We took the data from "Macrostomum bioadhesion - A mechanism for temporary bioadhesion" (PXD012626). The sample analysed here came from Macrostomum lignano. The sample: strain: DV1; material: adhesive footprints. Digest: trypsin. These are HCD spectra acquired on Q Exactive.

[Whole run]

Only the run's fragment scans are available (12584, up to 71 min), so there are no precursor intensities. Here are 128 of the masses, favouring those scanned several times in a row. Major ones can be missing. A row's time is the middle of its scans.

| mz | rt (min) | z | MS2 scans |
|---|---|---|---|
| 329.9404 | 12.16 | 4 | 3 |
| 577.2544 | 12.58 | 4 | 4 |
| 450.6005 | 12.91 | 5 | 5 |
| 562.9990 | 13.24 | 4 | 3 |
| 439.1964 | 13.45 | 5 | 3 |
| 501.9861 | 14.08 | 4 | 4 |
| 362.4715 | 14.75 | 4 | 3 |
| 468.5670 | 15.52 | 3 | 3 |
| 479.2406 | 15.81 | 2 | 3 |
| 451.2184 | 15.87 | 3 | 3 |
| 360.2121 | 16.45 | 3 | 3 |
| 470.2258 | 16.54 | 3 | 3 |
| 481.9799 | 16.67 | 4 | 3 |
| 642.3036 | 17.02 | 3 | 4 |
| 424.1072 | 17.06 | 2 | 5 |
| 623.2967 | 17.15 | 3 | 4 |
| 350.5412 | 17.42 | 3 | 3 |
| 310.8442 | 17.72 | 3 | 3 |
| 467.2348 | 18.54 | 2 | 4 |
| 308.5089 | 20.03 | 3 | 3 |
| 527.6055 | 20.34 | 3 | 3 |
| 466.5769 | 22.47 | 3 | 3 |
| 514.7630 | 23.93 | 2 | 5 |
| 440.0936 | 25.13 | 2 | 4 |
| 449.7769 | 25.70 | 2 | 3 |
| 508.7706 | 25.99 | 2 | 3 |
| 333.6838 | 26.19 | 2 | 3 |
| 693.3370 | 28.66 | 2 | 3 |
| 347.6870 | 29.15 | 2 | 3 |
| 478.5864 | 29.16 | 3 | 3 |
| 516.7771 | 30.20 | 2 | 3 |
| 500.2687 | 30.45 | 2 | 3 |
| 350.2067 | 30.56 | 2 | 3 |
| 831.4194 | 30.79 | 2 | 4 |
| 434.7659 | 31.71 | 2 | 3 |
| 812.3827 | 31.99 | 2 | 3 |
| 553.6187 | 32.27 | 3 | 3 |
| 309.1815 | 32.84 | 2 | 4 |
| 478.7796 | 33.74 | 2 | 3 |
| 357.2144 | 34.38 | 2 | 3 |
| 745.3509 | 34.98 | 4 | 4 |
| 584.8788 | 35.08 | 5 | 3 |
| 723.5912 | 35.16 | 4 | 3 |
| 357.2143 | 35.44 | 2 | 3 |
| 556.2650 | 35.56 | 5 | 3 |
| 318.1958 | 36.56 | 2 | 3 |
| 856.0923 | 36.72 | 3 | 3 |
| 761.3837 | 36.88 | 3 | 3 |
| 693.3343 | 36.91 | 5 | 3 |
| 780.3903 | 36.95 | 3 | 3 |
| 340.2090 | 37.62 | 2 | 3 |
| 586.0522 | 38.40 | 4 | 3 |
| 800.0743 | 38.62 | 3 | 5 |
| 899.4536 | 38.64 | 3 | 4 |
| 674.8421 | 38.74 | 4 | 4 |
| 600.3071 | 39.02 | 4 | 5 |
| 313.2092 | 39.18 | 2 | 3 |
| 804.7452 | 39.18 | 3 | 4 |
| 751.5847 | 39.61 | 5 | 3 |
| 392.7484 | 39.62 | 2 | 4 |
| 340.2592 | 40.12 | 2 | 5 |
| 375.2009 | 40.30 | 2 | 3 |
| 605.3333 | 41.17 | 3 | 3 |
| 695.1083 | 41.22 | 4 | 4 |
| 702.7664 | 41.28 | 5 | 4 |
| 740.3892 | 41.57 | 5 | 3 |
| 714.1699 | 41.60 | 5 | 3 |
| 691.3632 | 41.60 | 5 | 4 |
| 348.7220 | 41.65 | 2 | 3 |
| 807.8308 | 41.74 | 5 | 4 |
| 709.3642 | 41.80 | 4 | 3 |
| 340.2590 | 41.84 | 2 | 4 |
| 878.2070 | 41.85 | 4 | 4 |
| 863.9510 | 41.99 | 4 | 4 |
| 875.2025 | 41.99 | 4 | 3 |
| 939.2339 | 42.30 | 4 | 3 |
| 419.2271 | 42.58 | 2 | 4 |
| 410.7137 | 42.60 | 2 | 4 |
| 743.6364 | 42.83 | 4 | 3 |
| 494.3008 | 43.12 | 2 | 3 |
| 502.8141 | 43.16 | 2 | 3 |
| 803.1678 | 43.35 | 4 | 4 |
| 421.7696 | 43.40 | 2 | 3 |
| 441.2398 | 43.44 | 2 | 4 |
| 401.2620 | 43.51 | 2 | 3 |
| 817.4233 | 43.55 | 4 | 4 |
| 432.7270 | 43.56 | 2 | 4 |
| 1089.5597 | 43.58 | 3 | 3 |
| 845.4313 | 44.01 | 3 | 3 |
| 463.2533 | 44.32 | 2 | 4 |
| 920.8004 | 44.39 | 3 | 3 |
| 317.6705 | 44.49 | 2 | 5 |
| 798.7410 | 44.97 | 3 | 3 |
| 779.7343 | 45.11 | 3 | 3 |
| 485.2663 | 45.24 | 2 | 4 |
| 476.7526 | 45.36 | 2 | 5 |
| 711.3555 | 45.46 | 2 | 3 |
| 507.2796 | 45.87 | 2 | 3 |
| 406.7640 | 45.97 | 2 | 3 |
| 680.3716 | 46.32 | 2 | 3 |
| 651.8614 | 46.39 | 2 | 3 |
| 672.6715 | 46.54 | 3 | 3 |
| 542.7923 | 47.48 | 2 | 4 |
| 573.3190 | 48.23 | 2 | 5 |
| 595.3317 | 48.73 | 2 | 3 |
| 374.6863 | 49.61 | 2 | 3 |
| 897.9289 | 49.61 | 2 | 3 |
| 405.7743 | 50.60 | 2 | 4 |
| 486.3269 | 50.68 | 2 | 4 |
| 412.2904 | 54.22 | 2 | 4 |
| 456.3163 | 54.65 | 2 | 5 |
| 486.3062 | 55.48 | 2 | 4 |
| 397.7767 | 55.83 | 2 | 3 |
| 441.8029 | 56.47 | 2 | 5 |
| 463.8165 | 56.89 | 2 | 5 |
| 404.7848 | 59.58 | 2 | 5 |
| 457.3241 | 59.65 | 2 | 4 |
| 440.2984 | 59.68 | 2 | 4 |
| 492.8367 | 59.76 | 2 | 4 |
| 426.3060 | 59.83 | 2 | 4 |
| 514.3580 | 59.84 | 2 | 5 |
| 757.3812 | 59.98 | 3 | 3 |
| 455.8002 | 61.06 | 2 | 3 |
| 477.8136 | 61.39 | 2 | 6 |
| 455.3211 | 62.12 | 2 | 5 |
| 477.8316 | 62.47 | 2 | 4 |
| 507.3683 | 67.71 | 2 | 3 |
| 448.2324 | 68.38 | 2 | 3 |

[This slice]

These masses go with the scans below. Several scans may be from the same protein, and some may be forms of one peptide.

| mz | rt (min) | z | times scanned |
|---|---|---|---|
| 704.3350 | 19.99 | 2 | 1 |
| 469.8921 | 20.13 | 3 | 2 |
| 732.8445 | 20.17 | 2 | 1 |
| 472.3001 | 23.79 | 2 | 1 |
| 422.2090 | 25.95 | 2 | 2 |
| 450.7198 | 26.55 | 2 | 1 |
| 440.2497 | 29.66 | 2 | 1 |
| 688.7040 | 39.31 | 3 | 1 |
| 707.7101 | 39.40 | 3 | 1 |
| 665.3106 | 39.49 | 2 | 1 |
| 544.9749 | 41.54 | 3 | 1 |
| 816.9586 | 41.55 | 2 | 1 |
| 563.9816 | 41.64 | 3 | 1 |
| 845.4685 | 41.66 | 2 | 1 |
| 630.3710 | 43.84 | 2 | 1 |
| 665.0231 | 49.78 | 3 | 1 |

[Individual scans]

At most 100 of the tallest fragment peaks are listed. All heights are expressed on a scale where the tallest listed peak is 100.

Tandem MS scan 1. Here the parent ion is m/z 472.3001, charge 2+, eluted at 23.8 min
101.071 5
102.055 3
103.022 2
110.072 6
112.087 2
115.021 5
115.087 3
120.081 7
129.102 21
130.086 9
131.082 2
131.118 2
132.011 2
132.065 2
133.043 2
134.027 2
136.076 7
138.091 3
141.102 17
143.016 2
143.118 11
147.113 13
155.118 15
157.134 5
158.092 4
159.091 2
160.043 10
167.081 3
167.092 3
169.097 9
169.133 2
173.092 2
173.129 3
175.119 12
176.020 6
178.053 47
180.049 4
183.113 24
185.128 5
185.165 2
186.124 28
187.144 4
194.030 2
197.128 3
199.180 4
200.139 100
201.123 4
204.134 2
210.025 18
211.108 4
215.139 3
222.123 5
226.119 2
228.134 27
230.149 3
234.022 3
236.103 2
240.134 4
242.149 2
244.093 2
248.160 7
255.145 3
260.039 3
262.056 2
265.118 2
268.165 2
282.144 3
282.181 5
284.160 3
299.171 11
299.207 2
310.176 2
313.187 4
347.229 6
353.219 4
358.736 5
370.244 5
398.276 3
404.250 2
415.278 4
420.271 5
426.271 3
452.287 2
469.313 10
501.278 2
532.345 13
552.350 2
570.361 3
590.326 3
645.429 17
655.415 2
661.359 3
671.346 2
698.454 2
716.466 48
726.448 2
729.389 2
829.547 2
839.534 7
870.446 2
Peak identities: y_1 (147.113), y_2 (248.160), y_3 (347.229), y_4 (532.345), y_5 (645.429), y_6 (716.466), y_6^2 (358.736), y_7 (829.547), y_7^2 (415.278), b_2 (228.134), b_3 (299.171), y_1-18 (129.102), y_1-17 (130.086), y_2-18 (230.149), y_6-18 (698.454), b_2-17 (211.108), b_3-17 (282.144), a_2 (200.139), int ALK[Carbamidomethyl] (370.244), int LK[Carbamidomethyl]V (398.276), int ALK[Carbamidomethyl]V (469.313)
Possible identities: {"NLALK[Carbamidomethyl]VTK": "75%"}
Protein: Vitellogenin domain-containing protein (A0A1I8JCU4), if the peptide is right

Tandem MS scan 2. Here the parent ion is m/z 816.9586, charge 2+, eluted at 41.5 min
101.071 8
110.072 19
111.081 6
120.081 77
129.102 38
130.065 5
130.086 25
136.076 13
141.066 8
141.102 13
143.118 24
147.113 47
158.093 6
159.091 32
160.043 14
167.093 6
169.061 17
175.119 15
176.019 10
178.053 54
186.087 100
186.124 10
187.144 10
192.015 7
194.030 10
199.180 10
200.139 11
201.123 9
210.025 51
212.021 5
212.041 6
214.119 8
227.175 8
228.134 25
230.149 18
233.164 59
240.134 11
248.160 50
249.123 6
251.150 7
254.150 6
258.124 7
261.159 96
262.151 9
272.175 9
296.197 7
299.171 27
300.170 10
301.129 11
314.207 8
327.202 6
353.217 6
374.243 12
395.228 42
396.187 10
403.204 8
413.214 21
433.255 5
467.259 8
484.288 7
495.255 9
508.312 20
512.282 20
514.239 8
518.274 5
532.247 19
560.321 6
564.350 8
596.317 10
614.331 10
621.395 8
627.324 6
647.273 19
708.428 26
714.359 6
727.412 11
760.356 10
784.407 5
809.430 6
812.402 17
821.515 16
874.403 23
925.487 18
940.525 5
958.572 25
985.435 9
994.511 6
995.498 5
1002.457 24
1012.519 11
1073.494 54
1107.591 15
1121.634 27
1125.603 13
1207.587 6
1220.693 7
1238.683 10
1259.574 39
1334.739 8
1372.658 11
Peak identities: y_1 (147.113), y_2 (248.160), y_3 (395.228), y_4 (508.312), y_5 (621.395), y_6 (708.428), y_7 (821.515), y_8 (958.572), y_9 (1121.634), y_10 (1220.693), y_11 (1334.739), b_2 (186.087), b_3 (299.171), b_4 (413.214), b_5 (512.282), b_7 (812.402), b_8 (925.487), b_9 (1012.519), b_10 (1125.603), b_11 (1238.683), y_1-18 (129.102), y_1-17 (130.086), y_2-18 (230.149), b_2-17 (169.061), b_4-17 (396.187), b_5-17 (495.255), b_9-18 (994.511), b_9-17 (995.498), b_10-18 (1107.591), a_2 (158.093), a_5 (484.288), a_7 (784.407), int NV-28 (186.124), int II-28 (199.180), int NL-28 (200.139), int IS (201.123), int NV (214.119), int II (227.175), int NL (228.134), int FT (249.123), int HI (251.150), int ISI-18 (296.197), int YH (301.129), int ISI (314.207), int LNV (327.202), int NVYH (514.239), imm(H) (110.072), imm(F) (120.081), imm(Y) (136.076)
Possible identities: {"ANLNVYHISIIFTK": "99%"}
Protein: Vitellogenin domain-containing protein (A0A1I8JCU4)
Further peaks fit a co-eluting peptide: FLIWAQNIDENNR [z=2] - y_1 (175.119), b_2 (261.159), b_3 (374.243), y_3 (403.204), y_4 (532.247), b_4 (560.321), y_5 (647.273), y_6 (760.356), y_7 (874.403), y_8 (1002.457), y_9 (1073.494), y_10 (1259.574), y_11 (1372.658)

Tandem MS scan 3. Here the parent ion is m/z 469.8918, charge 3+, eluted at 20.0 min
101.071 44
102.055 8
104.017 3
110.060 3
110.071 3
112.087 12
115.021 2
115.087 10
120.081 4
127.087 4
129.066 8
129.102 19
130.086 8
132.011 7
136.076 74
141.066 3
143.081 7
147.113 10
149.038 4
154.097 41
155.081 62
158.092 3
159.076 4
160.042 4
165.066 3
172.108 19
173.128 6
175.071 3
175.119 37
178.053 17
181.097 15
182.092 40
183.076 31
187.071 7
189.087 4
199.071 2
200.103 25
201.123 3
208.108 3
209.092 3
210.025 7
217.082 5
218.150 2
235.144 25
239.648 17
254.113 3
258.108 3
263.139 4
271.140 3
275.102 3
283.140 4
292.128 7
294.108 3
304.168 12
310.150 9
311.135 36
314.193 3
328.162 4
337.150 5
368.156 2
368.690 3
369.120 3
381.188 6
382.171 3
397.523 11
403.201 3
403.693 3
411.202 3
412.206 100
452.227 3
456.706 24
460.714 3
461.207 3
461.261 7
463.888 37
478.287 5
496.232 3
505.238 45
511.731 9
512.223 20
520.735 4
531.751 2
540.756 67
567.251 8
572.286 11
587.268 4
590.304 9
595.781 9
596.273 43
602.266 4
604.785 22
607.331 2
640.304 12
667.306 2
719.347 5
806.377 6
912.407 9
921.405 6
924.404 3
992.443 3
Peak identities: y_1 (175.119), y_3 (478.287), y_3^2 (239.648), y_4 (607.331), y_4^2 (304.168), y_5^2 (368.690), y_6^2 (412.206), y_8^2 (505.238), y_9^2 (540.756), y_10^2 (604.785), y_11^2 (640.304), b_2 (200.103), b_3 (328.162), y_1-17 (158.092), y_2-17 (314.193), y_3-17 (461.261), y_4-17 (590.304), y_5-17 (719.347), y_6-17 (806.377), y_6-18^2 (403.201), y_6-17^2 (403.693), y_7-17 (921.405), y_7-18^2 (460.714), y_7-17^2 (461.207), y_8-17 (992.443), y_8-18^2 (496.232), y_9-18^2 (531.751), y_10-18^2 (595.781), y_10-17^2 (596.273), b_2-18 (182.092), b_2-17 (183.076), b_3-18 (310.150), b_3-17 (311.135), b_4-18 (381.188), b_4-17 (382.171), b_5-18 (452.227), b_6-18 (567.251), a_1 (101.071), a_2 (172.108), prec-18^3 (463.888), int AA-28 (115.087), int AA (143.081), int AD-28 (159.076), int AD (187.071), int SE-28 (189.087), int SE-18 (199.071), int SE (217.082), int AAD (258.108), int AQA (271.140), imm(E) (102.055), imm(R-17) (112.087), imm(F) (120.081)
Possible identities: {"QAQAADSEEFRR": "99%"}
Protein: Vitellogenin domain-containing protein (A0A1I8JCU4)

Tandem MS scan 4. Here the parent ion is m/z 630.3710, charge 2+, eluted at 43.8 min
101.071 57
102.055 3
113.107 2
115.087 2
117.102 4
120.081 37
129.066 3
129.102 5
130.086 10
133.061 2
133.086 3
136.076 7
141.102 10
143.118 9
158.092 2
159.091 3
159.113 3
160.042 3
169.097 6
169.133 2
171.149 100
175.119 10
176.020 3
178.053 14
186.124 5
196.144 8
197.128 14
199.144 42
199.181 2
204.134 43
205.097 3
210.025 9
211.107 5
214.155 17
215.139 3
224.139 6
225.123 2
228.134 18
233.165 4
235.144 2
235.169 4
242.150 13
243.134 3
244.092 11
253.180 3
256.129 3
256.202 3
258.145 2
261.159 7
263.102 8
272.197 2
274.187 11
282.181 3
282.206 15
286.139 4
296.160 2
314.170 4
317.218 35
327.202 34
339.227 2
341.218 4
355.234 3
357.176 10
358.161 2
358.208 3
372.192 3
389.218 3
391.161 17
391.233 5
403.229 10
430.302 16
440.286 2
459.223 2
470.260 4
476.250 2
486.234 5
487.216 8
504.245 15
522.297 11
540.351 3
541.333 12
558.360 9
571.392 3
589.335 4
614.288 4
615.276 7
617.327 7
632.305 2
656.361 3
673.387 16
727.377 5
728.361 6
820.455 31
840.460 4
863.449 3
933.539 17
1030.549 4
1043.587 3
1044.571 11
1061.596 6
Peak identities: -
Possible identities: unassigned

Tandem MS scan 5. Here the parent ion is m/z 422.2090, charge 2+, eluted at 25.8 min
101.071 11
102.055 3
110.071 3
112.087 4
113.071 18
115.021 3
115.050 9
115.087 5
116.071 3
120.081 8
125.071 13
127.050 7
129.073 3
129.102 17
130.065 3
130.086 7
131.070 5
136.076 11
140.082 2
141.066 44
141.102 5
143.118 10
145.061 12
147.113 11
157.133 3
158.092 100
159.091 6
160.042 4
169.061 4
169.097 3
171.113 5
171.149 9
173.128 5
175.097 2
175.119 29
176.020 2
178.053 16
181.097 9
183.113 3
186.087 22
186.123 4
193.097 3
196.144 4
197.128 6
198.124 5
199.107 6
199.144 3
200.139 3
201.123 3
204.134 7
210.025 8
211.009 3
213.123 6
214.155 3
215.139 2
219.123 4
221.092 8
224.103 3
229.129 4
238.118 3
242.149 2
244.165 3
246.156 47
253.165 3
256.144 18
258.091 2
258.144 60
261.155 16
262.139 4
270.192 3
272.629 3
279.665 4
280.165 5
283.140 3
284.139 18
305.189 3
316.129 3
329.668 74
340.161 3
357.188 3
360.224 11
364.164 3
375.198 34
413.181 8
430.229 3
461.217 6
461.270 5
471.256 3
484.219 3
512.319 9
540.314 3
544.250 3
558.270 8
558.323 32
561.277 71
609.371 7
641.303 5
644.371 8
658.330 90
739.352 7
Peak identities: y_1 (175.119), y_2 (246.156), y_3 (375.198), y_4 (561.277), y_5 (658.330), y_5^2 (329.668), b_2 (186.087), b_3 (283.140), y_2-17 (229.129), y_3-18 (357.188), y_4-17 (544.250), y_4-17^2 (272.629), y_5-17 (641.303), b_2-17 (169.061), a_2 (158.092), int AP-28 (141.102), int AP (169.097), int PW-28 (256.144), int PW (284.139), int WE (316.129), int PWE (413.181), int APWE (484.219), imm(E) (102.055), imm(R-17) (112.087), imm(W) (159.091)
Possible identities: {"NAPWEAR": "98%"}
Protein: Vitellogenin domain-containing protein (A0A1I8JCU4)

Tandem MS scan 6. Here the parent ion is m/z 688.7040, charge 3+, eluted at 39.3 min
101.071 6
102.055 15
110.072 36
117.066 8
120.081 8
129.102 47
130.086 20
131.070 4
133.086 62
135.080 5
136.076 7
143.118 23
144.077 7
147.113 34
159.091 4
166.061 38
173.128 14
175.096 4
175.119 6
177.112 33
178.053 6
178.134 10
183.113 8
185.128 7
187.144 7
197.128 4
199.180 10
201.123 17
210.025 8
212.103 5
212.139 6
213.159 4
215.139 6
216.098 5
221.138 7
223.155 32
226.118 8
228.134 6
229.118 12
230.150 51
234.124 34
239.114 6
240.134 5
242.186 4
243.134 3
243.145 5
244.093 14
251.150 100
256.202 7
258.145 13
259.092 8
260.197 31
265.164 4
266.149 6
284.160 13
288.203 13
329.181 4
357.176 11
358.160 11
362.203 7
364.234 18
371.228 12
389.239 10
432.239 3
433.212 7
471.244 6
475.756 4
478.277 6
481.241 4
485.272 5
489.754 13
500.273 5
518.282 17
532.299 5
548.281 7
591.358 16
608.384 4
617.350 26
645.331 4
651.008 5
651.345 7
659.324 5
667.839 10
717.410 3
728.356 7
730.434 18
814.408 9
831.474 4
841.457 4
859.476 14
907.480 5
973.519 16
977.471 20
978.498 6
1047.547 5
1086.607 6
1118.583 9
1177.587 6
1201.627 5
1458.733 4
Peak identities: y_1 (147.113), y_2 (260.197), y_3 (389.239), y_4 (518.282), y_5 (617.350), y_6 (730.434), y_7 (859.476), y_8 (973.519), y_9 (1086.607), y_10 (1201.627), y_12 (1458.733), y_15^2 (907.480), y_16^3 (651.008), b_2 (251.150), b_3 (364.234), b_4 (478.277), b_7^2 (432.239), b_8 (978.498), b_8^2 (489.754), b_11^2 (667.839), y_1-18 (129.102), y_1-17 (130.086), y_2-18 (242.186), y_3-18 (371.228), y_4-18 (500.273), b_6-18 (717.410), b_8-17^2 (481.241), b_11-17^2 (659.324), a_2 (223.155), int QDL (357.176), int VEE (358.160), int EIVE (471.244), int LNKE (485.272), imm(Q) (101.071), imm(E) (102.055), imm(H) (110.072), y_16^3 13C (651.345)
Possible identities: {"LHLNKEQDLNEIVEELK": "99%"}
Protein: Vitellogenin domain-containing protein (A0A1I8JCU4)

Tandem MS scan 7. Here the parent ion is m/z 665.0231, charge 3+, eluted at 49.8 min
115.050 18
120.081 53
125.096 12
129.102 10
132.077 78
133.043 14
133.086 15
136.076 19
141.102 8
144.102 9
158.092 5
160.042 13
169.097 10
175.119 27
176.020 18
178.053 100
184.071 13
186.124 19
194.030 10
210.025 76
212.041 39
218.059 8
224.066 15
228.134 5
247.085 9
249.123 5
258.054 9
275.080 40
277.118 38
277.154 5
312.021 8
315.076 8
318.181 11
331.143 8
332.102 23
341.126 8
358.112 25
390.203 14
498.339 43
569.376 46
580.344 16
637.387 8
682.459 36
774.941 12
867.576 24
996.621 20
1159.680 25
Peak identities: y_1 (175.119), y_4 (498.339), y_5 (569.376), y_6 (682.459), y_7 (867.576), y_8 (996.621), y_9 (1159.680), y_9^2 (580.344), y_12^2 (774.941), b_2 (275.080), b_3 (332.102), y_1-17 (158.092), b_2-17 (258.054), b_3-17 (315.076), a_2 (247.085), int AP-28 (141.102), int AP (169.097), int C[Carbamidomethyl]G (218.059), int FE-28 (249.123), int FE (277.118), int LY (277.154), int GLF (318.181), int C[Carbamidomethyl]GL (331.143), int LFE (390.203), imm(F) (120.081), imm(C(cam)) (133.043), imm(Y) (136.076)
Possible identities: {"NC[Carbamidomethyl]GLFELYEK[Carbamidomethyl]LAPIIR": "75%"}
Protein: Vitellogenin domain-containing protein (A0A1I8JCU4), if the peptide is right

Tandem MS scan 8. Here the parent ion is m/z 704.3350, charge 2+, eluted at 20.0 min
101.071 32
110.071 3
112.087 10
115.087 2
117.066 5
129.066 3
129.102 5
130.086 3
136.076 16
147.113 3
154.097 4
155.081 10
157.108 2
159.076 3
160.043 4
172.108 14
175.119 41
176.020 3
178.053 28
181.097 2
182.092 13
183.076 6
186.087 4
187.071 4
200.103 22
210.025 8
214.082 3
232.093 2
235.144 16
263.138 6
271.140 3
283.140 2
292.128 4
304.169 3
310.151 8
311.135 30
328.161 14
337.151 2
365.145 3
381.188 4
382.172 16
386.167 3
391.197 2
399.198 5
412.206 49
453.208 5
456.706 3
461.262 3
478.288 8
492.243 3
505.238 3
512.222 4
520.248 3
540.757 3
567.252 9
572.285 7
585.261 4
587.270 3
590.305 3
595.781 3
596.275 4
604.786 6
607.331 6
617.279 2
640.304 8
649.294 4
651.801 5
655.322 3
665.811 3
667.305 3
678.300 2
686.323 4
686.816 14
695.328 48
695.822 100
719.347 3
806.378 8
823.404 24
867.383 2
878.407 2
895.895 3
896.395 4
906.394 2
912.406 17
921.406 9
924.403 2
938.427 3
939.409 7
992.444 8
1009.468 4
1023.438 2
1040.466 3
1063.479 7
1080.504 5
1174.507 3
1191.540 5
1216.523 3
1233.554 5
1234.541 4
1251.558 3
The same neutral mass as scan 3, at another charge and at about the same time. Recurring here: that scan's y_1, y_3, y_4, y_6^2, y_8^2, y_9^2, y_10^2 and y_11^2.
Peak identities: y_1 (175.119), y_3 (478.288), y_4 (607.331), y_6 (823.404), y_6^2 (412.206), y_7 (938.427), y_8 (1009.468), y_8^2 (505.238), y_9 (1080.504), y_9^2 (540.757), y_10^2 (604.786), y_11^2 (640.304), b_2 (200.103), b_3 (328.161), b_4 (399.198), b_6 (585.261), b_11 (1233.554), b_11^2 (617.279), y_1-18 (157.108), y_3-17 (461.262), y_4-17 (590.305), y_5-17 (719.347), y_6-17 (806.378), y_7-17 (921.406), y_8-17 (992.444), y_9-17 (1063.479), y_10-17 (1191.540), y_10-18^2 (595.781), y_10-17^2 (596.275), b_2-18 (182.092), b_2-17 (183.076), b_3-18 (310.151), b_3-17 (311.135), b_4-18 (381.188), b_4-17 (382.172), b_5-17 (453.208), b_6-18 (567.252), b_11-17 (1216.523), a_1 (101.071), a_2 (172.108), prec-18^2 (695.328), prec-17^2 (695.822), int AD-28 (159.076), int AD (187.071), int AQA (271.140), int QAAD (386.167), imm(R-17) (112.087)
Possible identities: {"QAQAADSEEFRR": "99%"}
Protein: Vitellogenin domain-containing protein (A0A1I8JCU4)

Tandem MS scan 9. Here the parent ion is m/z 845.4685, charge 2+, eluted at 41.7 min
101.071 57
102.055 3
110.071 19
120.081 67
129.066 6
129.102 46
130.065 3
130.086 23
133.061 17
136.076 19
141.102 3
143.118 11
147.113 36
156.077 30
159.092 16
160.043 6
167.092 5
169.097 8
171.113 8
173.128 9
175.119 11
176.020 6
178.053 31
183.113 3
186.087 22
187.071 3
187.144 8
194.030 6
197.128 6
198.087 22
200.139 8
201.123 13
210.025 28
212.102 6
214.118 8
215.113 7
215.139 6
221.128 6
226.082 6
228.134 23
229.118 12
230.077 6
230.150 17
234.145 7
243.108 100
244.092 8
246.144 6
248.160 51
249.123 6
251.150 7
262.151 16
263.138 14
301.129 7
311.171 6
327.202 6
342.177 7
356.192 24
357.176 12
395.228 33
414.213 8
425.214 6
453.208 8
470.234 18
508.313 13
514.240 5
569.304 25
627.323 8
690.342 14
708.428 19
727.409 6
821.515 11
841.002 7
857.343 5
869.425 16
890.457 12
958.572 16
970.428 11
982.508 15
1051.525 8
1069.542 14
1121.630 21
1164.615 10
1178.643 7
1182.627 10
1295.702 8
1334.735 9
Compared with scan 2, this peptide measures about 57.02 Da heavier. Recurring here: that scan's y_2, y_3, y_4, y_6, y_7, y_8, y_9 and y_11. Shifted by that mass: that scan's b_2 to 243.108, b_3 to 356.192, b_4 to 470.234, b_5 to 569.304, b_7 to 869.425.
Peak identities: y_1 (147.113), y_2 (248.160), y_3 (395.228), y_4 (508.313), y_6 (708.428), y_7 (821.515), y_8 (958.572), y_9 (1121.630), y_11 (1334.735), b_1 (129.066), b_2 (243.108), b_3 (356.192), b_4 (470.234), b_5 (569.304), b_7 (869.425), b_8 (982.508), b_9 (1069.542), b_10 (1182.627), b_11 (1295.702), y_1-18 (129.102), y_1-17 (130.086), y_2-18 (230.150), b_2-17 (226.082), b_4-17 (453.208), b_9-18 (1051.525), b_10-18 (1164.615), a_1 (101.071), a_2 (215.113), int IS-28 (173.128), int IS-18 (183.113), int NL-28 (200.139), int IS (201.123), int NV (214.118), int FT-28 (221.128), int NL (228.134), int FT (249.123), int HI (251.150), int VY (263.138), int YH (301.129), int LNV (327.202), int NLN (342.177), int YHI (414.213), int NVYH (514.240), imm(H) (110.071), imm(F) (120.081), imm(Y) (136.076)
Possible identities: {"[Carbamidomethyl]-ANLNVYHISIIFTK": "80%"}
Protein: Vitellogenin domain-containing protein (A0A1I8JCU4), if the peptide is right

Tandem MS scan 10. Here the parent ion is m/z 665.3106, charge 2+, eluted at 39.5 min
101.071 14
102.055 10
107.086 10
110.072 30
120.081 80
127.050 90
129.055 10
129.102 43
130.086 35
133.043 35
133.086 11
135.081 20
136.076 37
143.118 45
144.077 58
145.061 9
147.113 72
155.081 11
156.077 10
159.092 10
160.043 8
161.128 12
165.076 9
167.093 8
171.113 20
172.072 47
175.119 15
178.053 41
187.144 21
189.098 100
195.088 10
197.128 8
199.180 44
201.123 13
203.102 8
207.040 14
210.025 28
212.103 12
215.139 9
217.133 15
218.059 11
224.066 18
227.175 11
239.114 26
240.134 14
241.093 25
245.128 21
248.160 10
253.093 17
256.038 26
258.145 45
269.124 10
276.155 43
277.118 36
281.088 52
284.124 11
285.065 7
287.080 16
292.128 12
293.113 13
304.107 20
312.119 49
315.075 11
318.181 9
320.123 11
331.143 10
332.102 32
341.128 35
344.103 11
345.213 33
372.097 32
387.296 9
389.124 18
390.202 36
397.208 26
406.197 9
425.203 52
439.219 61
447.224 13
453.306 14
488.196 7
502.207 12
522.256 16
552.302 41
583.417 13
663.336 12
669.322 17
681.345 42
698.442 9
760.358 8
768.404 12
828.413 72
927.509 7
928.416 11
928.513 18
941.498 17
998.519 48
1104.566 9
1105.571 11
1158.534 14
Peak identities: y_1 (147.113), y_2 (276.155), y_3 (439.219), y_4 (552.302), y_5 (681.345), y_6 (828.413), y_7 (941.498), y_8 (998.519), b_1 (172.072), b_2 (332.102), b_3 (389.124), b_4 (502.207), y_1-18 (129.102), y_1-17 (130.086), y_2-18 (258.145), y_5-18 (663.336), y_6-17^2 (406.197), b_2-17 (315.075), b_3-17 (372.097), a_1 (144.077), a_2 (304.107), int GLF (318.181), int C[Carbamidomethyl]GL (331.143), int LFE (390.202), int GLFE (447.224), imm(E) (102.055), imm(F) (120.081), imm(C(cam)) (133.043), imm(Y) (136.076)
Possible identities: {"[Carbamidomethyl]-NC[Carbamidomethyl]GLFELYEK": "90%"}
Protein: Vitellogenin domain-containing protein (A0A1I8JCU4)

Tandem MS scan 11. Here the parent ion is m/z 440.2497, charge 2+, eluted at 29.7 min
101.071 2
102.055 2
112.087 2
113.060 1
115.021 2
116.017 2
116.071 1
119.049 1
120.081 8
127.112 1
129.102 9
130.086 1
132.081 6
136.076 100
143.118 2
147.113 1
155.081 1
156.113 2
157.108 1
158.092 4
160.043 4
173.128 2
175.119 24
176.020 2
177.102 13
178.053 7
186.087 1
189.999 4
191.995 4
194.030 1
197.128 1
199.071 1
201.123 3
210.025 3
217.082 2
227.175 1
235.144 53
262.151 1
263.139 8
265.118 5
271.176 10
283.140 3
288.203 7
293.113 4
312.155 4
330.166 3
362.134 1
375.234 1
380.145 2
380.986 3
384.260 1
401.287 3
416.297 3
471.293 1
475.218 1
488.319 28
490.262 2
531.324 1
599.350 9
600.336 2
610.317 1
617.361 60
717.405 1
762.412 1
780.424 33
Peak identities: y_1 (175.119), y_2 (288.203), y_3 (401.287), y_4 (488.319), y_5 (617.361), y_6 (780.424), b_2 (263.139), y_1-18 (157.108), y_1-17 (158.092), y_2-17 (271.176), y_3-17 (384.260), y_4-17 (471.293), y_5-18 (599.350), y_5-17 (600.336), y_6-18 (762.412), a_2 (235.144), int SI-28 (173.128), int ES-18 (199.071), int SI (201.123), int ES (217.082), int IL (227.175), int YE-28 (265.118), int YE (293.113), int ESI-18 (312.155), int ESI (330.166), int YES-18 (362.134), int YES (380.145), imm(E) (102.055), imm(R-17) (112.087), imm(Y) (136.076)
Possible identities: {"VYESILR": "99%"}
Protein: Vitellogenin domain-containing protein (A0A1I8JCU4)

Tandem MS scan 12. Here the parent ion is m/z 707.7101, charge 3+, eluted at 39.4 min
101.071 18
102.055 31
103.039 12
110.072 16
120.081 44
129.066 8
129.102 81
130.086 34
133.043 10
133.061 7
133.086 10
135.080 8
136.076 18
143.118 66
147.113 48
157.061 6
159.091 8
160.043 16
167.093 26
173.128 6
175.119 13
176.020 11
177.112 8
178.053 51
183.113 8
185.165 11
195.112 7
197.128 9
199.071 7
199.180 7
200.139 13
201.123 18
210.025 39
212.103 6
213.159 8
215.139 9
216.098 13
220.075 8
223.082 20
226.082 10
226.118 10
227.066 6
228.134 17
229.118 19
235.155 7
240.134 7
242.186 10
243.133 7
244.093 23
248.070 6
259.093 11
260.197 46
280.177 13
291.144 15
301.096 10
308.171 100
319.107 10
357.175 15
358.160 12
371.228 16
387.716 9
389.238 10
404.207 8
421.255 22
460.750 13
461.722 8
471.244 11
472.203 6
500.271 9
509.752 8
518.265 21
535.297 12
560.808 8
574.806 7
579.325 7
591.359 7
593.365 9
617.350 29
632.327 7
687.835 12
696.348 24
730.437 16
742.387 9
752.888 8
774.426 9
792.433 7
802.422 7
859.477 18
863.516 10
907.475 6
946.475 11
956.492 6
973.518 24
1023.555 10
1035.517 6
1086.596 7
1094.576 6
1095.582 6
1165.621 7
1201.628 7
Peak identities: y_1 (147.113), y_2 (260.197), y_3 (389.238), y_5 (617.350), y_6 (730.437), y_7 (859.477), y_8 (973.518), y_9 (1086.596), y_10 (1201.628), y_15^2 (907.475), b_2 (308.171), b_3 (421.255), b_4 (535.297), b_6 (792.433), b_7^2 (460.750), b_8 (1035.517), b_8^2 (518.265), b_9^2 (574.806), b_11^2 (696.348), b_12^2 (752.888), b_13^2 (802.422), y_1-18 (129.102), y_1-17 (130.086), y_2-18 (242.186), y_3-18 (371.228), y_4-18 (500.271), y_8-17 (956.492), b_6-18 (774.426), b_6-18^2 (387.716), b_8-17^2 (509.752), b_11-17^2 (687.835), a_2 (280.177), int QDL (357.175), int VEE (358.160), int EIVE (471.244), int DLNE (472.203), imm(Q) (101.071), imm(E) (102.055), imm(H) (110.072)
Possible identities: {"LH[Carbamidomethyl]LNKEQDLNEIVEELK": "40%", "[Carbamidomethyl]-LHLNKEQDLNEIVEELK": "30%"}
Positional isomers that this scan does not fully resolve.
Protein: Vitellogenin domain-containing protein (A0A1I8JCU4), if the peptide is right

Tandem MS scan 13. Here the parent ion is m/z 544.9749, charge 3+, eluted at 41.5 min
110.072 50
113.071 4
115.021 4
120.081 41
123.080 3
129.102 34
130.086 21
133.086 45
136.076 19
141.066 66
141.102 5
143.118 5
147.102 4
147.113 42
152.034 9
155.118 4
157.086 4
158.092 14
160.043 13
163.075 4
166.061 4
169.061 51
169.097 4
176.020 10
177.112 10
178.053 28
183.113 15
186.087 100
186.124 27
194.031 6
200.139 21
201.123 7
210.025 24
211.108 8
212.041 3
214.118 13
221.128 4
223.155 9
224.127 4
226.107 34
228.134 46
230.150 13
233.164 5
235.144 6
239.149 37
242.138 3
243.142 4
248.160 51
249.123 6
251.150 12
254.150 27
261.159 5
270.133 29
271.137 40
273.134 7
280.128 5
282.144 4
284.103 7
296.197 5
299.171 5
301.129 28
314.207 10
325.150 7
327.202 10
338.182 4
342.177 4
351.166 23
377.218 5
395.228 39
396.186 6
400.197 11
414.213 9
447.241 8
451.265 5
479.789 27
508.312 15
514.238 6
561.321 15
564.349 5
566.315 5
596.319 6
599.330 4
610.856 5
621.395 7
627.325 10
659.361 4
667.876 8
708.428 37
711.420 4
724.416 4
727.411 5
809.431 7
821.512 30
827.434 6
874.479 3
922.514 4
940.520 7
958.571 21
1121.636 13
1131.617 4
Same neutral mass as scan 2, in a different charge state and at about the same time. Shared peaks include scan 2's y_2, y_3, y_4, y_5, y_6, y_7, y_8 and y_9.
Peak identities: y_1 (147.113), y_2 (248.160), y_3 (395.228), y_4 (508.312), y_5 (621.395), y_6 (708.428), y_7 (821.512), y_8 (958.571), y_8^2 (479.789), y_9 (1121.636), y_9^2 (561.321), y_10^2 (610.856), y_11^2 (667.876), y_12^2 (724.416), b_2 (186.087), b_3 (299.171), y_1-18 (129.102), y_1-17 (130.086), y_2-18 (230.150), y_3-18 (377.218), y_11-17^2 (659.361), b_2-17 (169.061), b_3-17 (282.144), b_4-17 (396.186), a_2 (158.092), int IS-18 (183.113), int NV-28 (186.124), int NL-28 (200.139), int IS (201.123), int NV (214.118), int FT-28 (221.128), int HI-28 (223.155), int NL (228.134), int IF-28 (233.164), int FT (249.123), int HI (251.150), int IF (261.159), int YH-28 (273.134), int ISI-18 (296.197), int YH (301.129), int ISI (314.207), int LNV (327.202), int HIS (338.182), int NLN (342.177), int VYH (400.197), int YHI (414.213), int HISI (451.265), int NVYH (514.238), imm(H) (110.072), imm(F) (120.081), imm(Y) (136.076)
Possible identities: {"ANLNVYHISIIFTK": "99%"}
Protein: Vitellogenin domain-containing protein (A0A1I8JCU4)

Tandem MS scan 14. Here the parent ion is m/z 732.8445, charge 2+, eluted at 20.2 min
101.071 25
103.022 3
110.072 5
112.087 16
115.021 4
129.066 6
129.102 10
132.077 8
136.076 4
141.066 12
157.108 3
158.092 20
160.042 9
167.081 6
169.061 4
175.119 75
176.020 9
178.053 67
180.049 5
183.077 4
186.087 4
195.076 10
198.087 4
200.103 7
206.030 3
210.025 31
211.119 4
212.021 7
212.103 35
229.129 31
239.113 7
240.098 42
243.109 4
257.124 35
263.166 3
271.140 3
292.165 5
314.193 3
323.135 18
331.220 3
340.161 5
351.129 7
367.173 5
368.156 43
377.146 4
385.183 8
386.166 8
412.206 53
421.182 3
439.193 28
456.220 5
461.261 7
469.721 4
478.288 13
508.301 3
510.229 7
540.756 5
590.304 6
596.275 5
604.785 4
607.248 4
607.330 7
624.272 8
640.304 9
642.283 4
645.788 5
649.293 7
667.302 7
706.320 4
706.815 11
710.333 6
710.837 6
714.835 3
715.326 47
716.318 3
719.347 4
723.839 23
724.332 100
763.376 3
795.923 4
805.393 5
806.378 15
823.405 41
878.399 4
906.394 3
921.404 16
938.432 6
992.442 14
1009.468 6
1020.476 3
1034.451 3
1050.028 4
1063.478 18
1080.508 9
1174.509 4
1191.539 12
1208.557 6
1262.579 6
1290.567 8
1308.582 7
Compared with scan 8, the neutral mass is about 57.02 Da heavier. Shared peaks include scan 8's y_6, y_6^2, y_7, y_8, y_9, y_9^2, y_10^2 and y_11^2. Moved by the same mass: scan 8's b_2 to 257.124, b_3 to 385.183, b_4 to 456.220, b_6 to 642.283, b_11 to 1290.567.
Peak identities: y_1 (175.119), y_2 (331.220), y_3 (478.288), y_4 (607.330), y_6 (823.405), y_6^2 (412.206), y_7 (938.432), y_7^2 (469.721), y_8 (1009.468), y_9 (1080.508), y_9^2 (540.756), y_10 (1208.557), y_10^2 (604.785), y_11^2 (640.304), b_1 (186.087), b_2 (257.124), b_3 (385.183), b_4 (456.220), b_6 (642.283), b_11 (1290.567), b_11^2 (645.788), y_1-18 (157.108), y_2-17 (314.193), y_3-17 (461.261), y_4-17 (590.304), y_5-17 (719.347), y_6-18 (805.393), y_6-17 (806.378), y_7-17 (921.404), y_8-17 (992.442), y_9-17 (1063.478), y_10-17 (1191.539), y_10-17^2 (596.275), y_11-17 (1262.579), b_2-18 (239.113), b_2-17 (240.098), b_3-18 (367.173), b_3-17 (368.156), b_4-17 (439.193), b_5-17 (510.229), b_6-18 (624.272), a_1 (158.092), a_2 (229.129), prec-18^2 (723.839), prec-17^2 (724.332), int AQ (200.103), int AQA (271.140), int QAAD (386.166), imm(Q) (101.071), imm(R-17) (112.087)
Possible identities: {"[Carbamidomethyl]-QAQAADSEEFRR": "55%"}
Protein: Vitellogenin domain-containing protein (A0A1I8JCU4), if the peptide is right

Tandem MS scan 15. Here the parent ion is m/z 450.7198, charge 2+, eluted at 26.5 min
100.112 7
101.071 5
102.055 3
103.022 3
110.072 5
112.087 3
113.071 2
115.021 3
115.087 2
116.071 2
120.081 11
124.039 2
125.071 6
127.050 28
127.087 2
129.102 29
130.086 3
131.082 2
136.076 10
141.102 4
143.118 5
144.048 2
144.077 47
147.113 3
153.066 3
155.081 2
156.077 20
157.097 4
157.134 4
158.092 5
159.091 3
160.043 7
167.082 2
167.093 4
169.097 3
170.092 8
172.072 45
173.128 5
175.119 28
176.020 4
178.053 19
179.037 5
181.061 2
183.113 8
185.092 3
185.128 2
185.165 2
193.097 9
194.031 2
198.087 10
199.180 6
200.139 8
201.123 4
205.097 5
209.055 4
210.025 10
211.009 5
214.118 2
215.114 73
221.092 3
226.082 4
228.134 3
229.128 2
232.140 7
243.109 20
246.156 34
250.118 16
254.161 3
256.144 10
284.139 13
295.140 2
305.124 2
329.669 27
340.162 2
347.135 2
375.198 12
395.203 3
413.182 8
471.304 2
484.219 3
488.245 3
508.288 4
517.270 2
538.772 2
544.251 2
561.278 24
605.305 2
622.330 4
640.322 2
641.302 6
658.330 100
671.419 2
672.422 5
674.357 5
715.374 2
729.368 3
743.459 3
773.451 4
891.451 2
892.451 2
Relative to scan 5, the neutral mass is about 57.02 Da heavier. Recurring here: that scan's y_1, y_2, y_3, y_4, y_5 and y_5^2. Moved by the same mass: that scan's b_2 to 243.109, b_3 to 340.162.
Peak identities: y_1 (175.119), y_2 (246.156), y_3 (375.198), y_4 (561.278), y_5 (658.330), y_5^2 (329.669), y_6 (729.368), b_1 (172.072), b_2 (243.109), b_3 (340.162), y_1-17 (158.092), y_2-17 (229.128), y_4-17 (544.251), y_5-18 (640.322), y_5-17 (641.302), b_2-17 (226.082), a_1 (144.077), a_2 (215.114), int AP-28 (141.102), int AP (169.097), int PW-28 (256.144), int PW (284.139), int PWE (413.182), int APWE (484.219), imm(E) (102.055), imm(R-17) (112.087), imm(W) (159.091)
Possible identities: {"[Carbamidomethyl]-NAPWEAR": "90%"}
Protein: Vitellogenin domain-containing protein (A0A1I8JCU4)

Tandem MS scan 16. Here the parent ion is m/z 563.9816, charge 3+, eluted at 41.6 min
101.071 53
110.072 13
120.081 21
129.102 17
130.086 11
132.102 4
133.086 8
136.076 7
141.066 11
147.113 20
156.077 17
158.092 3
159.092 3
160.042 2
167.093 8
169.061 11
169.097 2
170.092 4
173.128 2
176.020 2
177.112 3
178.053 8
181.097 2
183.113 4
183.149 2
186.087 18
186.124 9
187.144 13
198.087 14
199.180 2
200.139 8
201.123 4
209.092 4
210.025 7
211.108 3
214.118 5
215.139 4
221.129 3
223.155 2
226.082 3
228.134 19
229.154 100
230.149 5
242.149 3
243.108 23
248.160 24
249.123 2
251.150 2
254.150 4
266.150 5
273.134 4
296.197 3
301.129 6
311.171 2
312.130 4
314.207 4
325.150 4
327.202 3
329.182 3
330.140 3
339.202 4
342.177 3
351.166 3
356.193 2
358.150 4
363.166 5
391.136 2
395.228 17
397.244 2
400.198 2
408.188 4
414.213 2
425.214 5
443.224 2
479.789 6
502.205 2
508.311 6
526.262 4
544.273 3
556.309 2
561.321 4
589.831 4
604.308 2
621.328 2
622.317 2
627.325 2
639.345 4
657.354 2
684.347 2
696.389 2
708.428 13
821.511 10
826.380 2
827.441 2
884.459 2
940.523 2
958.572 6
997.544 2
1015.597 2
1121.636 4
Against scan 13, the neutral mass is about 57.02 Da heavier. The peaks in common include that scan's y_3, y_4, y_6, y_7, y_8, y_8^2, y_9 and y_9^2. Moved by the same mass: scan 13's b_2 to 243.108, b_3 to 356.193.
Peak identities: y_1 (147.113), y_2 (248.160), y_3 (395.228), y_4 (508.311), y_6 (708.428), y_7 (821.511), y_8 (958.572), y_8^2 (479.789), y_9 (1121.636), y_9^2 (561.321), b_2 (243.108), b_3 (356.193), y_1-18 (129.102), y_1-17 (130.086), y_2-18 (230.149), b_2-17 (226.082), a_1 (101.071), int ISI-18 (296.197), int ISI (314.207), int LNV (327.202), int NLN (342.177), int VYH (400.198), int YHI (414.213), imm(H) (110.072), imm(F) (120.081), imm(Y) (136.076)
Possible identities: {"[Carbamidomethyl]-ANLNVYHISIIFTK": "65%"}
Protein: Vitellogenin domain-containing protein (A0A1I8JCU4), if the peptide is right

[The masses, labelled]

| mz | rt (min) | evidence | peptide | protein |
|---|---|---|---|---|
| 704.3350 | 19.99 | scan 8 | QAQAADSEEFRR | Vitellogenin domain-containing protein (A0A1I8JCU4) |
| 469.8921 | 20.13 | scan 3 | QAQAADSEEFRR | Vitellogenin domain-containing protein (A0A1I8JCU4) |
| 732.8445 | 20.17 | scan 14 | [Carbamidomethyl]-QAQAADSEEFRR (uncertain) | Vitellogenin domain-containing protein (A0A1I8JCU4), if the peptide is right |
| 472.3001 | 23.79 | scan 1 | NLALK[Carbamidomethyl]VTK (uncertain) | Vitellogenin domain-containing protein (A0A1I8JCU4), if the peptide is right |
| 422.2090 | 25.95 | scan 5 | NAPWEAR | Vitellogenin domain-containing protein (A0A1I8JCU4) |
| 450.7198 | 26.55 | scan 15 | [Carbamidomethyl]-NAPWEAR | Vitellogenin domain-containing protein (A0A1I8JCU4) |
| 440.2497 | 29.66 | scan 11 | VYESILR | Vitellogenin domain-containing protein (A0A1I8JCU4) |
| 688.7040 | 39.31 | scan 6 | LHLNKEQDLNEIVEELK | Vitellogenin domain-containing protein (A0A1I8JCU4) |
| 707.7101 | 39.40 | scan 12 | LH[Carbamidomethyl]LNKEQDLNEIVEELK (only a guess) | Vitellogenin domain-containing protein (A0A1I8JCU4), if the peptide is right |
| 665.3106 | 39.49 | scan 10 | [Carbamidomethyl]-NC[Carbamidomethyl]GLFELYEK | Vitellogenin domain-containing protein (A0A1I8JCU4) |
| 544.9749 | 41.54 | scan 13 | ANLNVYHISIIFTK | Vitellogenin domain-containing protein (A0A1I8JCU4) |
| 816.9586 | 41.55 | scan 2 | ANLNVYHISIIFTK | Vitellogenin domain-containing protein (A0A1I8JCU4) |
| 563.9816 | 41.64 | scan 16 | [Carbamidomethyl]-ANLNVYHISIIFTK (uncertain) | Vitellogenin domain-containing protein (A0A1I8JCU4), if the peptide is right |
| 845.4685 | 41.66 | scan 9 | [Carbamidomethyl]-ANLNVYHISIIFTK (uncertain) | Vitellogenin domain-containing protein (A0A1I8JCU4), if the peptide is right |
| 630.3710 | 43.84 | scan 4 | unknown | - |
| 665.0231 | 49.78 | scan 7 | NC[Carbamidomethyl]GLFELYEK[Carbamidomethyl]LAPIIR (uncertain) | Vitellogenin domain-containing protein (A0A1I8JCU4), if the peptide is right |

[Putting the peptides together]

- Scans 2, 3, 5, 6, 8, 10, 11, 13 and 15: 6 peptides of Vitellogenin domain-containing protein (A0A1I8JCU4). These scans cover residues 371-377, 381-397, 445-458, 535-553 and 579-588 of its 2081 residues. Scans 1, 7, 9, 12, 14 and 16 may belong here too.